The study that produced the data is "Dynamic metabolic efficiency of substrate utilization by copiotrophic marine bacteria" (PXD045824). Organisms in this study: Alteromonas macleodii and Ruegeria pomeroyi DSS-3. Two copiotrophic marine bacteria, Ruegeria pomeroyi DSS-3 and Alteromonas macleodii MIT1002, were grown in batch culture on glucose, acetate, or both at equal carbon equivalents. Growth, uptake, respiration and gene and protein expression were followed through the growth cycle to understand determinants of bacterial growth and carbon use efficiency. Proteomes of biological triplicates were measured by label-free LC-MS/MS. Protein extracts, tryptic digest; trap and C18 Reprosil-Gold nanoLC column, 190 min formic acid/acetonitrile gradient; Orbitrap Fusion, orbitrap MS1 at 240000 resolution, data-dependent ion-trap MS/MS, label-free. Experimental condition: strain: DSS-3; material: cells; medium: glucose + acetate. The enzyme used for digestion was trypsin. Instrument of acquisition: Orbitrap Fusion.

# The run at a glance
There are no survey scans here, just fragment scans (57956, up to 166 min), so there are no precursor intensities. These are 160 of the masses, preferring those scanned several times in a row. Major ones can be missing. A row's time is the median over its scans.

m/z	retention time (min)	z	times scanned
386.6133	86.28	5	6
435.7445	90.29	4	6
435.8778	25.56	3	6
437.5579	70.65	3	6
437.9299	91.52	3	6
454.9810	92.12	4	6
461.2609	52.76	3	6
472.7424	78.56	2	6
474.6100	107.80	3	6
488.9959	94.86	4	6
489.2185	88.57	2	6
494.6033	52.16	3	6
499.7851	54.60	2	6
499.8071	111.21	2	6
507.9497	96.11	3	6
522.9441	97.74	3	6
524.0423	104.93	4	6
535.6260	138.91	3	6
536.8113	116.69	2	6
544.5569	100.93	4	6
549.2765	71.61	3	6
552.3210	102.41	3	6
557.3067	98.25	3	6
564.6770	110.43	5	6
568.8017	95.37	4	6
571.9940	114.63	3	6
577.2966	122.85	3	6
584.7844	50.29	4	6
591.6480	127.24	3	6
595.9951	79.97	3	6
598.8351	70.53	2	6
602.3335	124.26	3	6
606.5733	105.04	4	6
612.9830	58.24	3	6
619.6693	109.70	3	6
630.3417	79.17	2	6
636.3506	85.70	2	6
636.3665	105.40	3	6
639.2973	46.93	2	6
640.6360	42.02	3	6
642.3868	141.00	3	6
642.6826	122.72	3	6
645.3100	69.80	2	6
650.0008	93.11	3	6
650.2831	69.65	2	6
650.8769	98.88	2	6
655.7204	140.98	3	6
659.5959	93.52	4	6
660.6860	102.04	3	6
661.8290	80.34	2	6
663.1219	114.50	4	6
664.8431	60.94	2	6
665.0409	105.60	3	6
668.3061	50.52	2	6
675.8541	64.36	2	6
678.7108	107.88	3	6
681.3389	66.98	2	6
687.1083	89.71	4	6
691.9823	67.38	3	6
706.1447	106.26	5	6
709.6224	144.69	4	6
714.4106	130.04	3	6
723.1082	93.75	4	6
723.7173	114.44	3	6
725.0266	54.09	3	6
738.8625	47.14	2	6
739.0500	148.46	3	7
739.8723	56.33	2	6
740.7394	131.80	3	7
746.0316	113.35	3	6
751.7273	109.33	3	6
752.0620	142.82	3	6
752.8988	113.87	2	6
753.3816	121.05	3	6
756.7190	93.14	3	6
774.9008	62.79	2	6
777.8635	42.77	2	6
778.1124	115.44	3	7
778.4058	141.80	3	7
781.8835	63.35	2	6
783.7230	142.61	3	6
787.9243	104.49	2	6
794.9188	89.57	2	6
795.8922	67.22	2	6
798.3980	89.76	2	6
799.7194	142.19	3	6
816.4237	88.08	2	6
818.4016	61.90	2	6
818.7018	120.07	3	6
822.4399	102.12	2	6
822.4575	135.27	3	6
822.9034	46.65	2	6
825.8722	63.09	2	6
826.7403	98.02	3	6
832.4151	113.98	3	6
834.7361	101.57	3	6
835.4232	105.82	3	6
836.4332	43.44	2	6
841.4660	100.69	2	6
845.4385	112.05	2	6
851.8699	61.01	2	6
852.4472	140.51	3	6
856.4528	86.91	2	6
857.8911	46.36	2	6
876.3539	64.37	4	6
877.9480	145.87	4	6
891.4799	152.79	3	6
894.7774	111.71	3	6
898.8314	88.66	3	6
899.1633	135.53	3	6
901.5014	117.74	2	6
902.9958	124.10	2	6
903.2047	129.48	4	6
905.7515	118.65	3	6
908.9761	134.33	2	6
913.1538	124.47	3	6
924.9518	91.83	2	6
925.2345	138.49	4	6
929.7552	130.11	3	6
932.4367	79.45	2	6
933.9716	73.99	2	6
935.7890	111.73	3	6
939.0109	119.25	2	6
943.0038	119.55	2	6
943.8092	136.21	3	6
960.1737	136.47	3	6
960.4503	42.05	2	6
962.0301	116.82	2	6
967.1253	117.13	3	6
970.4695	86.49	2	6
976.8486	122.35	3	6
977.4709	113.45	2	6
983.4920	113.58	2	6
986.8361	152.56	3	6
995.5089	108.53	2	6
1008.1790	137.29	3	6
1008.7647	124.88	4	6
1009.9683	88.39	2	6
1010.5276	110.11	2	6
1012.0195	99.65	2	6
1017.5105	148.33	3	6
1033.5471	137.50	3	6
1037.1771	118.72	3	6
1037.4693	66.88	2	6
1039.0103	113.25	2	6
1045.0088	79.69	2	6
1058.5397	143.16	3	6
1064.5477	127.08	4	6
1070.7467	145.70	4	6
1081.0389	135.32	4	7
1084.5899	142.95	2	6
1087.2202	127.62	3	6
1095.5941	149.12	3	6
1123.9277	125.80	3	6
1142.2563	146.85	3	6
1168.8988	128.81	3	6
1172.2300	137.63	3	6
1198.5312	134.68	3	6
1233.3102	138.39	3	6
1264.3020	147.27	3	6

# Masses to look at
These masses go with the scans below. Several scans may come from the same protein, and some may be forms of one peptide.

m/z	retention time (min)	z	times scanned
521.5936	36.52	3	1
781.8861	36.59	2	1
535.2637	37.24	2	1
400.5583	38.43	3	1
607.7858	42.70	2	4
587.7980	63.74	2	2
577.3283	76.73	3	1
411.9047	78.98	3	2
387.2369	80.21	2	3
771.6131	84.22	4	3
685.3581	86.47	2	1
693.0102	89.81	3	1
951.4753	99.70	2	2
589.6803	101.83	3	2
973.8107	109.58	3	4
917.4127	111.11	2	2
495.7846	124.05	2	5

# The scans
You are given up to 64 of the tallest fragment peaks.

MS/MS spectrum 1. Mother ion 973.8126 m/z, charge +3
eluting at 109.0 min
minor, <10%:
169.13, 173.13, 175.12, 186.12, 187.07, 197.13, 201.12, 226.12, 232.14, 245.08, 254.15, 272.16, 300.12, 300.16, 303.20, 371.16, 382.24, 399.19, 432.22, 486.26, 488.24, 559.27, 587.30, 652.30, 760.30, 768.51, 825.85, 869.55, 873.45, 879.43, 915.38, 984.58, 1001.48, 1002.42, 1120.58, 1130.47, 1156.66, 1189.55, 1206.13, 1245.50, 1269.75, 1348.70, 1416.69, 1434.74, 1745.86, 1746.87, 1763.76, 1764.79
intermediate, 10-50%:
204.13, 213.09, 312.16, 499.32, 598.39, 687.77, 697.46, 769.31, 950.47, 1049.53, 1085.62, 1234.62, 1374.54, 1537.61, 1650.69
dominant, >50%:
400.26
First choice: DALEEHGYSQDEYLLATDTAVVVPVGK (99%)
Marked peaks: 169.13 is int(VP-CO); 186.12 is y2-H2O; 187.07 is b2; 197.13 is int(VP); 204.13 is y2; 245.08 is int(DE); 254.15 is int(PVG); 272.16 is a3; 300.16 is b3; 303.20 is y3; 382.24 is y4-H2O; 400.26 is y4; 499.32 is y5; 598.39 is y6; 687.77 is b12(2+); 697.46 is y7; 760.30 is b13-H2O(2+); 768.51 is y8; 769.31 is b13(2+); 825.85 is b14(2+); 869.55 is y9; 915.38 is b8; 984.58 is y10; 1002.42 is b9; 1085.62 is y11; 1130.47 is b10; 1156.66 is y12; 1245.50 is b11; 1269.75 is y13; 1374.54 is b12; 1537.61 is b13; 1650.69 is b14; 1763.76 is b15

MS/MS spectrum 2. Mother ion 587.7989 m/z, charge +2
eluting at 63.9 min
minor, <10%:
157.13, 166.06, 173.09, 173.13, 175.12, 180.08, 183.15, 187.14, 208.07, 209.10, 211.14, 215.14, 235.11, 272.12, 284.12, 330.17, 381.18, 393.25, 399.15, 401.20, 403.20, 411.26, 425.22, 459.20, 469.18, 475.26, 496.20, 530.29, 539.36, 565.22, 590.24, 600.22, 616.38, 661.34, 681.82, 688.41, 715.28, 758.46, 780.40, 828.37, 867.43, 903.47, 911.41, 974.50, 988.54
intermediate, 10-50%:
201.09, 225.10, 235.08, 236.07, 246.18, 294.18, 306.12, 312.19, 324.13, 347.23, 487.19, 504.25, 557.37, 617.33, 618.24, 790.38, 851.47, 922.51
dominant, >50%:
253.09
First choice: DHAYMPITVK (99%)
Marked peaks: 183.15 is int(PI-CO); 209.10 is int(HA); 211.14 is int(PI); 225.10 is a2; 235.08 is b2-H2O; 235.11 is int(AY); 246.18 is y2; 253.09 is b2; 294.18 is int(PIT-H2O); 306.12 is b3-H2O; 312.19 is int(PIT); 324.13 is b3; 347.23 is y3; 411.26 is int(PITV); 459.20 is a4; 469.18 is b4-H2O; 487.19 is b4; 530.29 is y9(2+); 539.36 is y5-H2O; 557.37 is y5; 590.24 is a5; 600.22 is b5-H2O; 618.24 is b5; 688.41 is y6; 715.28 is b6; 828.37 is b7; 851.47 is y7; 911.41 is b8-H2O; 922.51 is y8
Probably mixed in: ITDAPPADDSYITNNR (3+, m/z 588.28): 175.12 is y1; 215.14 is b2; 330.17 is b3; 401.20 is b4; 403.20 is y3; 504.25 is y4; 617.33 is y5; 780.40 is y6; 867.43 is y7

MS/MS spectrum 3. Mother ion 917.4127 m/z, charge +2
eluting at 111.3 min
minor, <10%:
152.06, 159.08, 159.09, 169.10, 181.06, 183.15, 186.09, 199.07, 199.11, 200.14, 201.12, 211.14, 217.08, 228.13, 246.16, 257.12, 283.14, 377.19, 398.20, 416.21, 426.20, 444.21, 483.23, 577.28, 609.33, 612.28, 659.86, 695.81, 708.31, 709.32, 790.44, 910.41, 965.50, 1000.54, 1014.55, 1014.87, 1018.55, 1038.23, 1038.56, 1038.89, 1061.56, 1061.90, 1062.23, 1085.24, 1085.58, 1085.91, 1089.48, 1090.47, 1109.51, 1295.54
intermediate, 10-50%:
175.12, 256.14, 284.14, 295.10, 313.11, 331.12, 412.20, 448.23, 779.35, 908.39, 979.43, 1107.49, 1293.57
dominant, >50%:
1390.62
First choice: ESNLPWQAEAMEAMAR (99%)
Marked peaks: 159.09 is immonium W; 175.12 is y1; 183.15 is int(LP-CO); 199.07 is b2-H2O; 200.14 is int(NL-CO); 211.14 is int(LP); 217.08 is b2; 228.13 is int(NL); 246.16 is y2; 256.14 is int(PW-CO); 284.14 is int(PW); 313.11 is b3-H2O; 331.12 is b3; 377.19 is y3; 412.20 is int(PWQ); 416.21 is a4; 426.20 is b4-H2O; 444.21 is b4; 448.23 is y4; 483.23 is int(PWQA); 577.28 is y5; 612.28 is int(PWQAE); 695.81 is y12(2+); 708.31 is y6; 709.32 is b6-H2O; 779.35 is y7; 908.39 is y8; 979.43 is y9; 1089.48 is y10-H2O; 1090.47 is y10-NH3; 1107.49 is y10; 1293.57 is y11; 1390.62 is y12

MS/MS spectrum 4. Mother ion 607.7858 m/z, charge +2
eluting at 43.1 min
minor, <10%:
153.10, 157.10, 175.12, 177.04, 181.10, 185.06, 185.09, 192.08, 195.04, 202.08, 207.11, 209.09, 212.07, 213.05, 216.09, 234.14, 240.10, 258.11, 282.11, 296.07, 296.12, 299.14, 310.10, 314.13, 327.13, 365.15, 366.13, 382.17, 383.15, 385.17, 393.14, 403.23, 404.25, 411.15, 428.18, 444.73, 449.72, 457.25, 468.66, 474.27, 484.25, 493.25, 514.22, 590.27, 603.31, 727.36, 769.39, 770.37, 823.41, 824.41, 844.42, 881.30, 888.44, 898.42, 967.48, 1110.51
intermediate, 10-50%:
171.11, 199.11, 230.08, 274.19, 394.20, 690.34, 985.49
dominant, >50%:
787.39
First choice: DNPTPSEAEVR (99%)
Marked peaks: 157.10 is int(PS-CO); 171.11 is int(PT-CO); 175.12 is y1; 181.10 is int(PT-H2O); 185.09 is int(PS); 199.11 is int(PT); 202.08 is a2; 212.07 is b2-H2O; 213.05 is b2-NH3; 230.08 is b2; 274.19 is y2; 296.12 is int(PSE-H2O); 299.14 is a3; 310.10 is b3-NH3; 314.13 is int(PSE); 327.13 is b3; 385.17 is int(PSEA); 394.20 is y7(2+); 403.23 is y3; 411.15 is b4-NH3; 428.18 is b4; 444.73 is y8(2+); 474.27 is y4; 484.25 is y9-H2O(2+); 493.25 is y9(2+); 514.22 is int(PSEAE); 603.31 is y5; 690.34 is y6; 769.39 is y7-H2O; 770.37 is y7-NH3; 787.39 is y7; 888.44 is y8; 967.48 is y9-H2O; 985.49 is y9

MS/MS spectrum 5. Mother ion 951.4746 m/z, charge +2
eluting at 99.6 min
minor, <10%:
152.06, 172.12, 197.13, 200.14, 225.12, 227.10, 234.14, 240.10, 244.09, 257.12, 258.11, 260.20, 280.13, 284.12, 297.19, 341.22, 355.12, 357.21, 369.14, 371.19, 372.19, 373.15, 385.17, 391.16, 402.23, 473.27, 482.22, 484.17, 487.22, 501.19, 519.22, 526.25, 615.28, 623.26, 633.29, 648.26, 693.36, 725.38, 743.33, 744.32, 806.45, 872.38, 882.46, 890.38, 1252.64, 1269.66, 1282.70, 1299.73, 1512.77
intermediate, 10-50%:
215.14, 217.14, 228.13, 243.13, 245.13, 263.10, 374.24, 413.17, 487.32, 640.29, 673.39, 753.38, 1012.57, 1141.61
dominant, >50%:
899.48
First choice: ELFDQQEIPEGEINIK (99%)
Marked peaks: 200.14 is int(IN-CO); 215.14 is a2; 225.12 is b2-H2O; 227.10 is int(PE); 228.13 is int(IN); 240.10 is int(QE-H2O); 243.13 is b2; 244.09 is int(DQ); 257.12 is int(QQ); 258.11 is int(QE); 260.20 is y2; 263.10 is int(FD); 284.12 is int(PEG); 341.22 is int(INI); 357.21 is y3-NH3; 371.19 is int(QEI); 372.19 is b3-H2O; 374.24 is y3; 391.16 is int(FDQ); 413.17 is int(PEGE); 487.22 is b4-H2O; 487.32 is y4; 519.22 is int(FDQQ); 526.25 is int(PEGEI); 615.28 is b5-H2O; 633.29 is b5; 640.29 is int(PEGEIN); 673.39 is y6; 743.33 is b6-H2O; 744.32 is b6-NH3; 872.38 is b7-H2O; 882.46 is y8-NH3; 890.38 is b7; 899.48 is y8; 1012.57 is y9; 1141.61 is y10; 1252.64 is y11-NH3; 1269.66 is y11

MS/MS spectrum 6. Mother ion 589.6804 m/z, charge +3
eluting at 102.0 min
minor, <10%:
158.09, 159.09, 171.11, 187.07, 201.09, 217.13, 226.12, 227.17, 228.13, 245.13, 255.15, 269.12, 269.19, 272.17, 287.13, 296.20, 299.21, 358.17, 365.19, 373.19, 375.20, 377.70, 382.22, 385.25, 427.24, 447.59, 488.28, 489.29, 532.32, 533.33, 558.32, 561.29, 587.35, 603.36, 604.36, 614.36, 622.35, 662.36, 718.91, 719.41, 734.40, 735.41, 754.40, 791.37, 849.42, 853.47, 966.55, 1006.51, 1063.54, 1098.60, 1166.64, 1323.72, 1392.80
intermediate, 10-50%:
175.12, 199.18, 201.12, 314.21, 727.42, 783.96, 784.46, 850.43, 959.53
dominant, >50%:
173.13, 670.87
First choice: SIILPQRPFQVLAER (99%)
Marked peaks: 158.09 is y1-NH3; 173.13 is a2; 175.12 is y1; 199.18 is int(II-CO); 201.09 is int(AE); 201.12 is b2; 217.13 is int(PF-CO); 226.12 is int(PQ); 227.17 is int(II); 245.13 is int(PF); 287.13 is y2-NH3; 296.20 is b3-H2O; 314.21 is b3; 358.17 is y3-NH3; 373.19 is int(PFQ); 375.20 is y3; 382.22 is int(PQR); 488.28 is y4; 558.32 is y9(2+); 587.35 is y5; 622.35 is y10(2+); 662.36 is y11-NH3(2+); 670.87 is y11(2+); 727.42 is y12(2+); 754.40 is int(PQRPFQ); 783.96 is y13(2+); 784.46 is y13(2+) M+1; 959.53 is y8; 1098.60 is y9-NH3; 1323.72 is y11-NH3
Probably mixed in: LGGVDMAFLPR (2+, m/z 588.32): 171.11 is b2; 228.13 is b3; 272.17 is y2; 385.25 is y3; 532.32 is y4; 603.36 is y5; 734.40 is y6; 849.42 is y7

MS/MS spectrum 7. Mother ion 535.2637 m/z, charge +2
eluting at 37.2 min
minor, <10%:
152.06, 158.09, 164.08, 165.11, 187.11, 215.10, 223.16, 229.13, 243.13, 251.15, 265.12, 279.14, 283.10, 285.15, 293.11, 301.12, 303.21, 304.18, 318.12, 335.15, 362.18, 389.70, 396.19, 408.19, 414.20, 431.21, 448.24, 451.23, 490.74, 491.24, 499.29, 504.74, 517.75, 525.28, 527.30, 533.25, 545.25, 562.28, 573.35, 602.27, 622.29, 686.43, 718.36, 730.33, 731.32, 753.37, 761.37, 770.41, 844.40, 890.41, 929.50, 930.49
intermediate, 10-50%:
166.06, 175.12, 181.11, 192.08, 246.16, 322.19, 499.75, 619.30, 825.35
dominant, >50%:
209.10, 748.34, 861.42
First choice: AHLEGNLC(cam)R (99%)
Marked peaks: 158.09 is y1-NH3; 175.12 is y1; 181.11 is a2; 209.10 is b2; 223.16 is int(HL-CO); 243.13 is int(LE); 251.15 is int(HL); 283.10 is int(EGN-H2O); 285.15 is int(GNL); 301.12 is int(EGN); 304.18 is b3-H2O; 318.12 is y2-NH3; 322.19 is b3; 335.15 is y2; 414.20 is int(LEGN); 431.21 is y3-NH3; 448.24 is y3; 451.23 is b4; 490.74 is y8-H2O(2+); 491.24 is y8-H2O(2+) M+1; 499.75 is y8(2+); 545.25 is y4-NH3; 562.28 is y4; 602.27 is y5-NH3; 619.30 is y5; 622.29 is b6; 730.33 is y6-H2O; 731.32 is y6-NH3; 748.34 is y6; 844.40 is y7-NH3; 861.42 is y7

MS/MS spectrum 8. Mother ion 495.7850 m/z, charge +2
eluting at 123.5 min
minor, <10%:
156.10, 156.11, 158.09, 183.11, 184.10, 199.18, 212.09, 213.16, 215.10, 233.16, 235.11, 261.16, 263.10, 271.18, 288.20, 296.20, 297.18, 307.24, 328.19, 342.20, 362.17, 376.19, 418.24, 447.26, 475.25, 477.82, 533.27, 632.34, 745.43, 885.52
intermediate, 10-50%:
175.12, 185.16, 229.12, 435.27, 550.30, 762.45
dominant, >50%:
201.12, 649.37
First choice: DLLVDFLR (99%)
Marked peaks: 158.09 is y1-NH3; 175.12 is y1; 185.16 is int(LV-CO); 201.12 is a2; 213.16 is int(LV); 215.10 is int(VD); 229.12 is b2; 233.16 is int(FL-CO); 235.11 is int(DF-CO); 261.16 is int(FL); 263.10 is int(DF); 271.18 is y2-NH3; 288.20 is y2; 328.19 is int(LVD); 342.20 is b3; 362.17 is int(VDF); 376.19 is int(DFL); 418.24 is y3-NH3; 435.27 is y3; 475.25 is int(LVDF); 533.27 is y4-NH3; 550.30 is y4; 632.34 is y5-NH3; 649.37 is y5; 745.43 is y6-NH3; 762.45 is y6

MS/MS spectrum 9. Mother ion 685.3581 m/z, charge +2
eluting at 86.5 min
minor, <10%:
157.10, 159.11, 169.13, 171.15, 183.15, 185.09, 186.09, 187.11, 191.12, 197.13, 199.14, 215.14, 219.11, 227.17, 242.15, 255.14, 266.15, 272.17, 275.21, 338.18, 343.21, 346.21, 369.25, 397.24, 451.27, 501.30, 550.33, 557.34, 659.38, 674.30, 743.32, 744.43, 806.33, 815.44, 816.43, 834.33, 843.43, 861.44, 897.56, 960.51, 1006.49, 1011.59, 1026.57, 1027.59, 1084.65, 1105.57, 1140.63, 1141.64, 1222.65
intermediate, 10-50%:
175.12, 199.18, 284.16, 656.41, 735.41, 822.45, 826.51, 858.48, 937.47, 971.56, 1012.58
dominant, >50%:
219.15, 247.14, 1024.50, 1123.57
First choice: FVVSDSGQVLRY (99%)
Marked peaks: 159.11 is int(VS-CO); 171.15 is int(VV-CO); 186.09 is int(GQ); 187.11 is int(VS); 199.14 is int(VV); 219.15 is a2; 247.14 is b2; 338.18 is y2; 346.21 is b3; 451.27 is y3; 550.33 is y4; 735.41 is y6; 822.45 is y7; 937.47 is y8; 1006.49 is y9-H2O; 1024.50 is y9; 1105.57 is y10-H2O; 1123.57 is y10
Probably mixed in: SPVLLNGTQALVR (2+, m/z 684.41): 175.12 is y1; 185.09 is b2; 284.16 is b3; 397.24 is b4; 744.43 is y7; 858.48 is y8; 971.56 is y9; 1084.65 is y10

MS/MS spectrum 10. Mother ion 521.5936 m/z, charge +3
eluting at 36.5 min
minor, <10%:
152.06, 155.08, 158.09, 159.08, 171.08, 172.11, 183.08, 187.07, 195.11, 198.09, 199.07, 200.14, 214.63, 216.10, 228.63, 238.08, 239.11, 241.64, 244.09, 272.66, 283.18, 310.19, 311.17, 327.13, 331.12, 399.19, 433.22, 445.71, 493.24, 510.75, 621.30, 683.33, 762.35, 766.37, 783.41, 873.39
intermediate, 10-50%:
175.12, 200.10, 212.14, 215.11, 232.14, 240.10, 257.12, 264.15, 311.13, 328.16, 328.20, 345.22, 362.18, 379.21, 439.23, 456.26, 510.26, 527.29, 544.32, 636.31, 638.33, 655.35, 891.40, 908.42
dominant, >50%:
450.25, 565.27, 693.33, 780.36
First choice: KAQQAQQSGADAFGR (99%)
Marked peaks: 158.09 is y1-NH3; 159.08 is int(AD-CO); 172.11 is int(AQ-CO); 175.12 is y1; 187.07 is int(AD); 198.09 is int(QS-H2O); 200.10 is int(AQ); 200.14 is b2; 215.11 is y2-NH3; 216.10 is int(QS); 228.63 is b4(2+); 232.14 is y2; 244.09 is int(GAD); 257.12 is int(QQ); 264.15 is b5(2+); 310.19 is b3-H2O; 311.17 is b3-NH3; 328.16 is int(AQQ); 328.20 is b3; 331.12 is int(SGAD); 362.18 is y3-NH3; 379.21 is y3; 433.22 is y4-NH3; 445.71 is y9-H2O(2+); 450.25 is y4; 456.26 is b4; 510.26 is b5-NH3; 527.29 is b5; 565.27 is y5; 636.31 is y6; 638.33 is b6-NH3; 655.35 is b6; 693.33 is y7; 762.35 is y8-H2O; 780.36 is y8; 783.41 is b7; 891.40 is y9-NH3; 908.42 is y9

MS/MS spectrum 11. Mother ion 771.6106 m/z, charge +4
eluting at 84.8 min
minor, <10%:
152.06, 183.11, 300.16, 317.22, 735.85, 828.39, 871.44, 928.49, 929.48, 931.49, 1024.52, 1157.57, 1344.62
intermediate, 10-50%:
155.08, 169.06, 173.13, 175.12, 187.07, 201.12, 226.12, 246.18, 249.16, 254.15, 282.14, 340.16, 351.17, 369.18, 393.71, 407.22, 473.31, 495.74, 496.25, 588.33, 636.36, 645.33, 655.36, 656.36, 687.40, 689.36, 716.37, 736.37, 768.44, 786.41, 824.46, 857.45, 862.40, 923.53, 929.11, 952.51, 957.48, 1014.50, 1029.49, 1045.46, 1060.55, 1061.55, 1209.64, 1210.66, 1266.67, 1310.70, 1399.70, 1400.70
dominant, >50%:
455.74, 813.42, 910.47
First choice: EGLSLTGTHVGC(cam)DTGQC(cam)GAC(cam)VVHVDGVAVK (90%)
Marked peaks: 169.06 is b2-H2O; 187.07 is b2; 246.18 is y2; 282.14 is b3-H2O; 300.16 is b3; 317.22 is y3; 369.18 is b4-H2O; 473.31 is y5; 588.33 is y6; 687.40 is y7; 824.46 is y8; 923.53 is y9; 1310.70 is y13
Probably mixed in: LGFVTHIYEPGANPPAGQVADR (3+, m/z 770.39): 175.12 is y1; 645.33 is y6; 716.37 is y7; 768.44 is b7; 813.42 is y8; 910.47 is y9; 1024.52 is y10; 1060.55 is b9; 1399.70 is b13

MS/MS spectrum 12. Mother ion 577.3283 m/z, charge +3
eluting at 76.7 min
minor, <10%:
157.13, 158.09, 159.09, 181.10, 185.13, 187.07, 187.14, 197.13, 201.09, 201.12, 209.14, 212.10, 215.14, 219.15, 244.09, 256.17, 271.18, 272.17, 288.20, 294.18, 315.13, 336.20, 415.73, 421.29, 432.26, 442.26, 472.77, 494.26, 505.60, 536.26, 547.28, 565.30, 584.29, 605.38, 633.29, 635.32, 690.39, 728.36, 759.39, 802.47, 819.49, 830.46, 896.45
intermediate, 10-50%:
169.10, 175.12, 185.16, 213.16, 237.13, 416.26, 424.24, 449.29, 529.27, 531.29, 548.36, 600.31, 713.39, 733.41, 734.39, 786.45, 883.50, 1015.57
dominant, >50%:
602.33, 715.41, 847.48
First choice: LVVHVGQNPAIADQLR (99%)
Marked peaks: 157.13 is int(AI-CO); 158.09 is y1-NH3; 169.10 is int(PA); 175.12 is y1; 185.13 is int(AI); 185.16 is a2; 187.07 is int(AD); 209.14 is int(VH-CO); 212.10 is int(NP); 213.16 is b2; 237.13 is int(VH); 244.09 is int(DQ); 256.17 is int(AIA); 271.18 is y2-NH3; 288.20 is y2; 315.13 is int(ADQ); 336.20 is int(VVH); 415.73 is b8-NH3(2+); 416.26 is y3; 421.29 is a4; 424.24 is b8(2+); 442.26 is y8(2+); 449.29 is b4; 472.77 is b9(2+); 531.29 is y4; 548.36 is b5; 602.33 is y5; 605.38 is b6; 715.41 is y6; 786.45 is y7; 847.48 is b8; 883.50 is y8; 1015.57 is b10

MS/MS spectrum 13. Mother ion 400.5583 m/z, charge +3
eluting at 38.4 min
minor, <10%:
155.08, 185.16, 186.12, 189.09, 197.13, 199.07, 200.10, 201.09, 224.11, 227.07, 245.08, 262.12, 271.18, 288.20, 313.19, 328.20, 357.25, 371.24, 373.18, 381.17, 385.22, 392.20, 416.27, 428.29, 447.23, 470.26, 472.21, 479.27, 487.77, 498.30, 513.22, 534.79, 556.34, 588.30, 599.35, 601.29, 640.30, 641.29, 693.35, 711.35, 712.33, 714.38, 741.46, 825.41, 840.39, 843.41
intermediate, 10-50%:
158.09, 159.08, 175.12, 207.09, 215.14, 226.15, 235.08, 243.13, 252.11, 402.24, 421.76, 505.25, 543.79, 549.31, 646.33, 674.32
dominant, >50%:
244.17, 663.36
First choice: LEDTGKQALPK (99%)
Marked peaks: 215.14 is a2; 226.15 is y2-H2O; 243.13 is b2; 244.17 is y2; 313.19 is int(QAL); 328.20 is int(KQA); 357.25 is y3; 371.24 is y7(2+); 385.22 is int(GKQA); 421.76 is y8(2+); 428.29 is y4; 470.26 is y9-H2O(2+); 479.27 is y9(2+); 534.79 is y10-H2O(2+); 543.79 is y10(2+); 556.34 is y5; 741.46 is y7; 825.41 is b8-H2O

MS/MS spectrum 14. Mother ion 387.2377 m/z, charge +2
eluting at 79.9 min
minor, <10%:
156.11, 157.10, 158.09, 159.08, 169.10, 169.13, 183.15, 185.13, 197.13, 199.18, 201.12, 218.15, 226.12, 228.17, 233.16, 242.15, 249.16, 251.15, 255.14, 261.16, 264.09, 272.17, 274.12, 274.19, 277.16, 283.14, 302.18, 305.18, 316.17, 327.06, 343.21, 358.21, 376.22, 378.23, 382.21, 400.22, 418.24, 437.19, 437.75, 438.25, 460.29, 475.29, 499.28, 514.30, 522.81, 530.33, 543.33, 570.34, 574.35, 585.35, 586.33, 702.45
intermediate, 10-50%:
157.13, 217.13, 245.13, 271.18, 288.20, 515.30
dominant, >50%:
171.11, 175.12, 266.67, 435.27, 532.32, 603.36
First choice: GIAPFLR (99%)
Marked peaks: 157.13 is int(IA-CO); 158.09 is y1-NH3; 169.10 is int(AP); 171.11 is b2; 175.12 is y1; 185.13 is int(IA); 217.13 is int(PF-CO); 233.16 is int(FL-CO); 242.15 is b3; 245.13 is int(PF); 261.16 is int(FL); 266.67 is y4(2+); 271.18 is y2-NH3; 288.20 is y2; 302.18 is y5(2+); 316.17 is int(APF); 358.21 is int(PFL); 378.23 is precursor-H2O(2+); 418.24 is y3-NH3; 435.27 is y3; 515.30 is y4-NH3; 532.32 is y4; 586.33 is y5-NH3; 603.36 is y5

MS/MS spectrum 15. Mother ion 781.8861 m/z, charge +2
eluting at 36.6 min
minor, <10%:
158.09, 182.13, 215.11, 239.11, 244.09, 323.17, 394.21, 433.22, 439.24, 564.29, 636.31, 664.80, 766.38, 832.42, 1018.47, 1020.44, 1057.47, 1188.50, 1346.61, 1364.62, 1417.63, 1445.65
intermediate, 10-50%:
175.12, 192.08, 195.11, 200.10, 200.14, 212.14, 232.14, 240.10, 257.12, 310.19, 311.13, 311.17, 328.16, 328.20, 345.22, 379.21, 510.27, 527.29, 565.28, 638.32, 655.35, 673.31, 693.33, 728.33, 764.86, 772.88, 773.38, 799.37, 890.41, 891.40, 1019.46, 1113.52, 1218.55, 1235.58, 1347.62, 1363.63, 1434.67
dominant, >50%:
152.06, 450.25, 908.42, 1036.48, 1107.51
The same neutral mass as scan 10, at another charge and at about the same time. The peaks in common include that scan's y1, y2, y3, y4, y5, y6, y7 and y9.
First choice: KAQQAQQSGADAFGR (99%)
Marked peaks: 158.09 is y1-NH3; 175.12 is y1; 182.13 is b2-H2O; 200.10 is int(AQ); 200.14 is b2; 215.11 is y2-NH3; 232.14 is y2; 244.09 is int(GAD); 257.12 is int(QQ); 310.19 is b3-H2O; 311.17 is b3-NH3; 328.16 is int(AQQ); 328.20 is b3; 379.21 is y3; 433.22 is y4-NH3; 450.25 is y4; 510.27 is b5-NH3; 527.29 is b5; 565.28 is y5; 636.31 is y6; 638.32 is b6-NH3; 655.35 is b6; 673.31 is y13-H2O(2+); 693.33 is y7; 766.38 is b7-NH3; 772.88 is precursor-H2O(2+); 773.38 is precursor-NH3(2+); 890.41 is y9-H2O; 891.40 is y9-NH3; 908.42 is y9; 1018.47 is y10-H2O; 1019.46 is y10-NH3; 1036.48 is y10; 1107.51 is y11; 1113.52 is b11; 1218.55 is y12-NH3; 1235.58 is y12; 1346.61 is y13-NH3; 1347.62 is y13-NH3 M+1; 1363.63 is y13; 1434.67 is y14

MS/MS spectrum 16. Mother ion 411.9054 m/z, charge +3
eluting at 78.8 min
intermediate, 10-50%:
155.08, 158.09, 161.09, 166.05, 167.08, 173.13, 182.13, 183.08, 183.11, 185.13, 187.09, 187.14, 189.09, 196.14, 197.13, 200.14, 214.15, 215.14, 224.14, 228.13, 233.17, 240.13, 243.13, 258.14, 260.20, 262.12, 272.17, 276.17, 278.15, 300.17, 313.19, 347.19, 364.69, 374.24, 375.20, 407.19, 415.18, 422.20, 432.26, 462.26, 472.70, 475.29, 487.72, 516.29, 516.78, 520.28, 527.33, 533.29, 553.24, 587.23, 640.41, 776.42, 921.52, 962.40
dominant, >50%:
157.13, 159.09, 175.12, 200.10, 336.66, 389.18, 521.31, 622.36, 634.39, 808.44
First choice: LAQLWFKAEK (99%)
Marked peaks: 157.13 is a2; 159.09 is immonium W; 185.13 is b2; 258.14 is y2-H2O; 313.19 is b3; 347.19 is y3; 475.29 is y4; 516.29 is y8-H2O(2+); 516.78 is y8-NH3(2+); 533.29 is int(WFKA); 622.36 is y5; 808.44 is y6; 921.52 is y7

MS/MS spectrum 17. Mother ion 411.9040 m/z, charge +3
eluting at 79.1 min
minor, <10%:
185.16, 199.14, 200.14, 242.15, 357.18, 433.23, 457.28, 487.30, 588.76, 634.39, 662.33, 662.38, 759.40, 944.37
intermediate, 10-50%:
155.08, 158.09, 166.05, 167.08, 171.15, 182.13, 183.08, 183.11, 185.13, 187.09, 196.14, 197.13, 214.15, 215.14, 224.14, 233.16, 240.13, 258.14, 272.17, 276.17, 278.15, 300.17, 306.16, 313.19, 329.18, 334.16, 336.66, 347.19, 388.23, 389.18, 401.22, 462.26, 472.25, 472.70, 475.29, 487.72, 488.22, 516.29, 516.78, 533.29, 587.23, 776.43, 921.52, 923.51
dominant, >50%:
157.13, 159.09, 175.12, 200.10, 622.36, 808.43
The same precursor as scan 16 and at about the same time. Recurring here: scan 16's b2, b3, y3, y4, y5, y6 and y7.
First choice: LAQLWFKAEK (99%)
Marked peaks: 157.13 is a2; 159.09 is immonium W; 185.13 is b2; 258.14 is y2-H2O; 313.19 is b3; 329.18 is y3-H2O; 347.19 is y3; 457.28 is y4-H2O; 475.29 is y4; 516.29 is y8-H2O(2+); 516.78 is y8-NH3(2+); 533.29 is int(WFKA); 622.36 is y5; 808.43 is y6; 921.52 is y7

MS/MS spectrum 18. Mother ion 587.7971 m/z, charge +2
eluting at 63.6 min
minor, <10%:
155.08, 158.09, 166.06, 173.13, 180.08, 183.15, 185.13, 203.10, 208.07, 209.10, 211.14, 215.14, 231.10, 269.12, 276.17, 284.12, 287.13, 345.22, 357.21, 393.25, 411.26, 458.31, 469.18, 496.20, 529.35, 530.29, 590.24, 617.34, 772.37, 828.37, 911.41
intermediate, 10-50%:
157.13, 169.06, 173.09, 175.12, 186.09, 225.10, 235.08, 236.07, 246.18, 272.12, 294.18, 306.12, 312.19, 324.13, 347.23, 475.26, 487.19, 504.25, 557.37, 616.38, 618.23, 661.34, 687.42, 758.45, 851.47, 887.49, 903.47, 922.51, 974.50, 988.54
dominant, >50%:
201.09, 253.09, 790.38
The same precursor as scan 2 and at about the same time. Shared peaks include that scan's b4, b5, b7, y2, y5, y7, y8 and y9(2+).
First choice: DHAYMPITVK (95%)
Marked peaks: 225.10 is a2; 235.08 is b2-H2O; 246.18 is y2; 253.09 is b2; 294.18 is int(PIT-H2O); 306.12 is b3-H2O; 312.19 is int(PIT); 324.13 is b3; 411.26 is int(PITV); 469.18 is b4-H2O; 487.19 is b4; 530.29 is y9(2+); 557.37 is y5; 590.24 is a5; 618.23 is b5; 828.37 is b7; 851.47 is y7; 911.41 is b8-H2O; 922.51 is y8

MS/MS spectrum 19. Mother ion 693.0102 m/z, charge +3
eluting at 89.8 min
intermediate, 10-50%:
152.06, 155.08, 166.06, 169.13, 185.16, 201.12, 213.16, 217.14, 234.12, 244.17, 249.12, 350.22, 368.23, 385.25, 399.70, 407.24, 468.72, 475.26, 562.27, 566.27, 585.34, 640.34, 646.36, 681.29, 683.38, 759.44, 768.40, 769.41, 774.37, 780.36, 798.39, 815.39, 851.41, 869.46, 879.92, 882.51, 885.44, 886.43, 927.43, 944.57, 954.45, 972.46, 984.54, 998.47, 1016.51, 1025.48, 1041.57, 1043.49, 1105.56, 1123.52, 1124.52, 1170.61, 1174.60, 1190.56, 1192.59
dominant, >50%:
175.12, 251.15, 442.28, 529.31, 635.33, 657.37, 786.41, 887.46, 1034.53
First choice: IHVGPMYSSAFTEQSGPLR (99%)
Marked peaks: 155.08 is int(GP); 175.12 is y1; 249.12 is int(FT); 251.15 is b2; 350.22 is b3; 368.23 is y3-NH3; 385.25 is y3; 399.70 is b7(2+); 407.24 is b4; 442.28 is y4; 529.31 is y5; 635.33 is b6; 640.34 is y6-NH3; 657.37 is y6; 768.40 is y7-H2O; 786.41 is y7; 798.39 is b7; 885.44 is b8; 887.46 is y8; 954.45 is b9-H2O; 972.46 is b9; 1016.51 is y9-H2O; 1025.48 is b10-H2O; 1034.53 is y9; 1043.49 is b10; 1105.56 is y10; 1190.56 is b11; 1192.59 is y11

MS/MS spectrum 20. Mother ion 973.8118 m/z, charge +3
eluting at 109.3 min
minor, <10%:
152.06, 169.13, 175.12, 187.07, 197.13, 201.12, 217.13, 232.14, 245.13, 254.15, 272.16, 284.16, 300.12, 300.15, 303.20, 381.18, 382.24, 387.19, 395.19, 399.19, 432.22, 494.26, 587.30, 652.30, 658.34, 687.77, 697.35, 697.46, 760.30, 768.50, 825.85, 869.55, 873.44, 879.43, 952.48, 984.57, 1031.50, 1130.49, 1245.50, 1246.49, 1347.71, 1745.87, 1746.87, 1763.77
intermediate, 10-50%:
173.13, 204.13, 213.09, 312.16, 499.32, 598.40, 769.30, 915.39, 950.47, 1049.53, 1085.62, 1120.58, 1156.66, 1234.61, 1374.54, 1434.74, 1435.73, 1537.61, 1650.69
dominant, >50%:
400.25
The same precursor as scan 1 and at about the same time. Shared peaks include scan 1's y5, y6, y7, y8, y9, y10, y11 and y12.
First choice: DALEEHGYSQDEYLLATDTAVVVPVGK (99%)
Marked peaks: 169.13 is int(VP-CO); 187.07 is b2; 197.13 is int(VP); 204.13 is y2; 254.15 is int(PVG); 272.16 is a3; 300.15 is b3; 303.20 is y3; 382.24 is y4-H2O; 387.19 is int(DTAV); 400.25 is y4; 499.32 is y5; 598.40 is y6; 687.77 is b12(2+); 697.46 is y7; 760.30 is b13-H2O(2+); 768.50 is y8; 769.30 is b13(2+); 825.85 is b14(2+); 869.55 is y9; 915.39 is b8; 984.57 is y10; 1085.62 is y11; 1130.49 is b10; 1156.66 is y12; 1245.50 is b11; 1374.54 is b12; 1537.61 is b13; 1650.69 is b14; 1763.77 is b15

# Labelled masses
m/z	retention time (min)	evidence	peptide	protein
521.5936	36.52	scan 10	KAQQAQQSGADAFGR	Glycosyltransferase (Q5LMQ1)
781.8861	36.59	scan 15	KAQQAQQSGADAFGR	Glycosyltransferase (Q5LMQ1)
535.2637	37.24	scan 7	AHLEGNLC(cam)R	coxS-1
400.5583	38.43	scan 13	LEDTGKQALPK	Uncharacterized protein (Q5LN88)
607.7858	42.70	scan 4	DNPTPSEAEVR	coxS-1
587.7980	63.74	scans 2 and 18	DHAYMPITVK	ctaC
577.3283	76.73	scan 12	LVVHVGQNPAIADQLR	Glycosyltransferase (Q5LMQ1)
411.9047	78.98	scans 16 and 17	LAQLWFKAEK	ctaC
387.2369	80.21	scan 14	GIAPFLR	Glycosyltransferase (Q5LMQ1)
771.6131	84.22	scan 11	EGLSLTGTHVGC(cam)DTGQC(cam)GAC(cam)VVHVDGVAVK	coxS-1
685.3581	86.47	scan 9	FVVSDSGQVLRY	Uncharacterized protein (Q5LN88)
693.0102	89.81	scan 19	IHVGPMYSSAFTEQSGPLR	Uncharacterized protein (Q5LN88)
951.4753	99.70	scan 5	ELFDQQEIPEGEINIK	ctaC
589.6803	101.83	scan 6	SIILPQRPFQVLAER	Uncharacterized protein (Q5LN88)
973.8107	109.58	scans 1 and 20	DALEEHGYSQDEYLLATDTAVVVPVGK	ctaC
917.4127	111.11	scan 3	ESNLPWQAEAMEAMAR	Glycosyltransferase (Q5LMQ1)
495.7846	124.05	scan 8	DLLVDFLR	coxS-1

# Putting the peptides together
- Scans 1, 2, 5, 16, 17, 18 and 20: 4 peptides of Cytochrome c oxidase subunit 2 (ctaC, Q5LNX7). These scans cover residues 116-131, 158-184, 215-224 and 239-248 of its 278 residues.
- Scans 3, 10, 12, 14 and 15: 4 peptides of Glycosyltransferase (SPO3512, Q5LMQ1). These scans cover residues 44-59, 112-127, 171-185 and 236-242 of its 283 residues.
- Scans 4, 7, 8 and 11: 4 peptides of Carbon-monoxide dehydrogenase, small subunit (coxS-1, Q5LT96). These scans cover residues 21-58 and 117-136 of its 161 residues.
- Scans 6, 9, 13 and 19: 4 peptides of Uncharacterized protein (SPO3324, Q5LN88). These scans cover residues 201-211, 255-273, 337-351 and 362-373 of its 373 residues.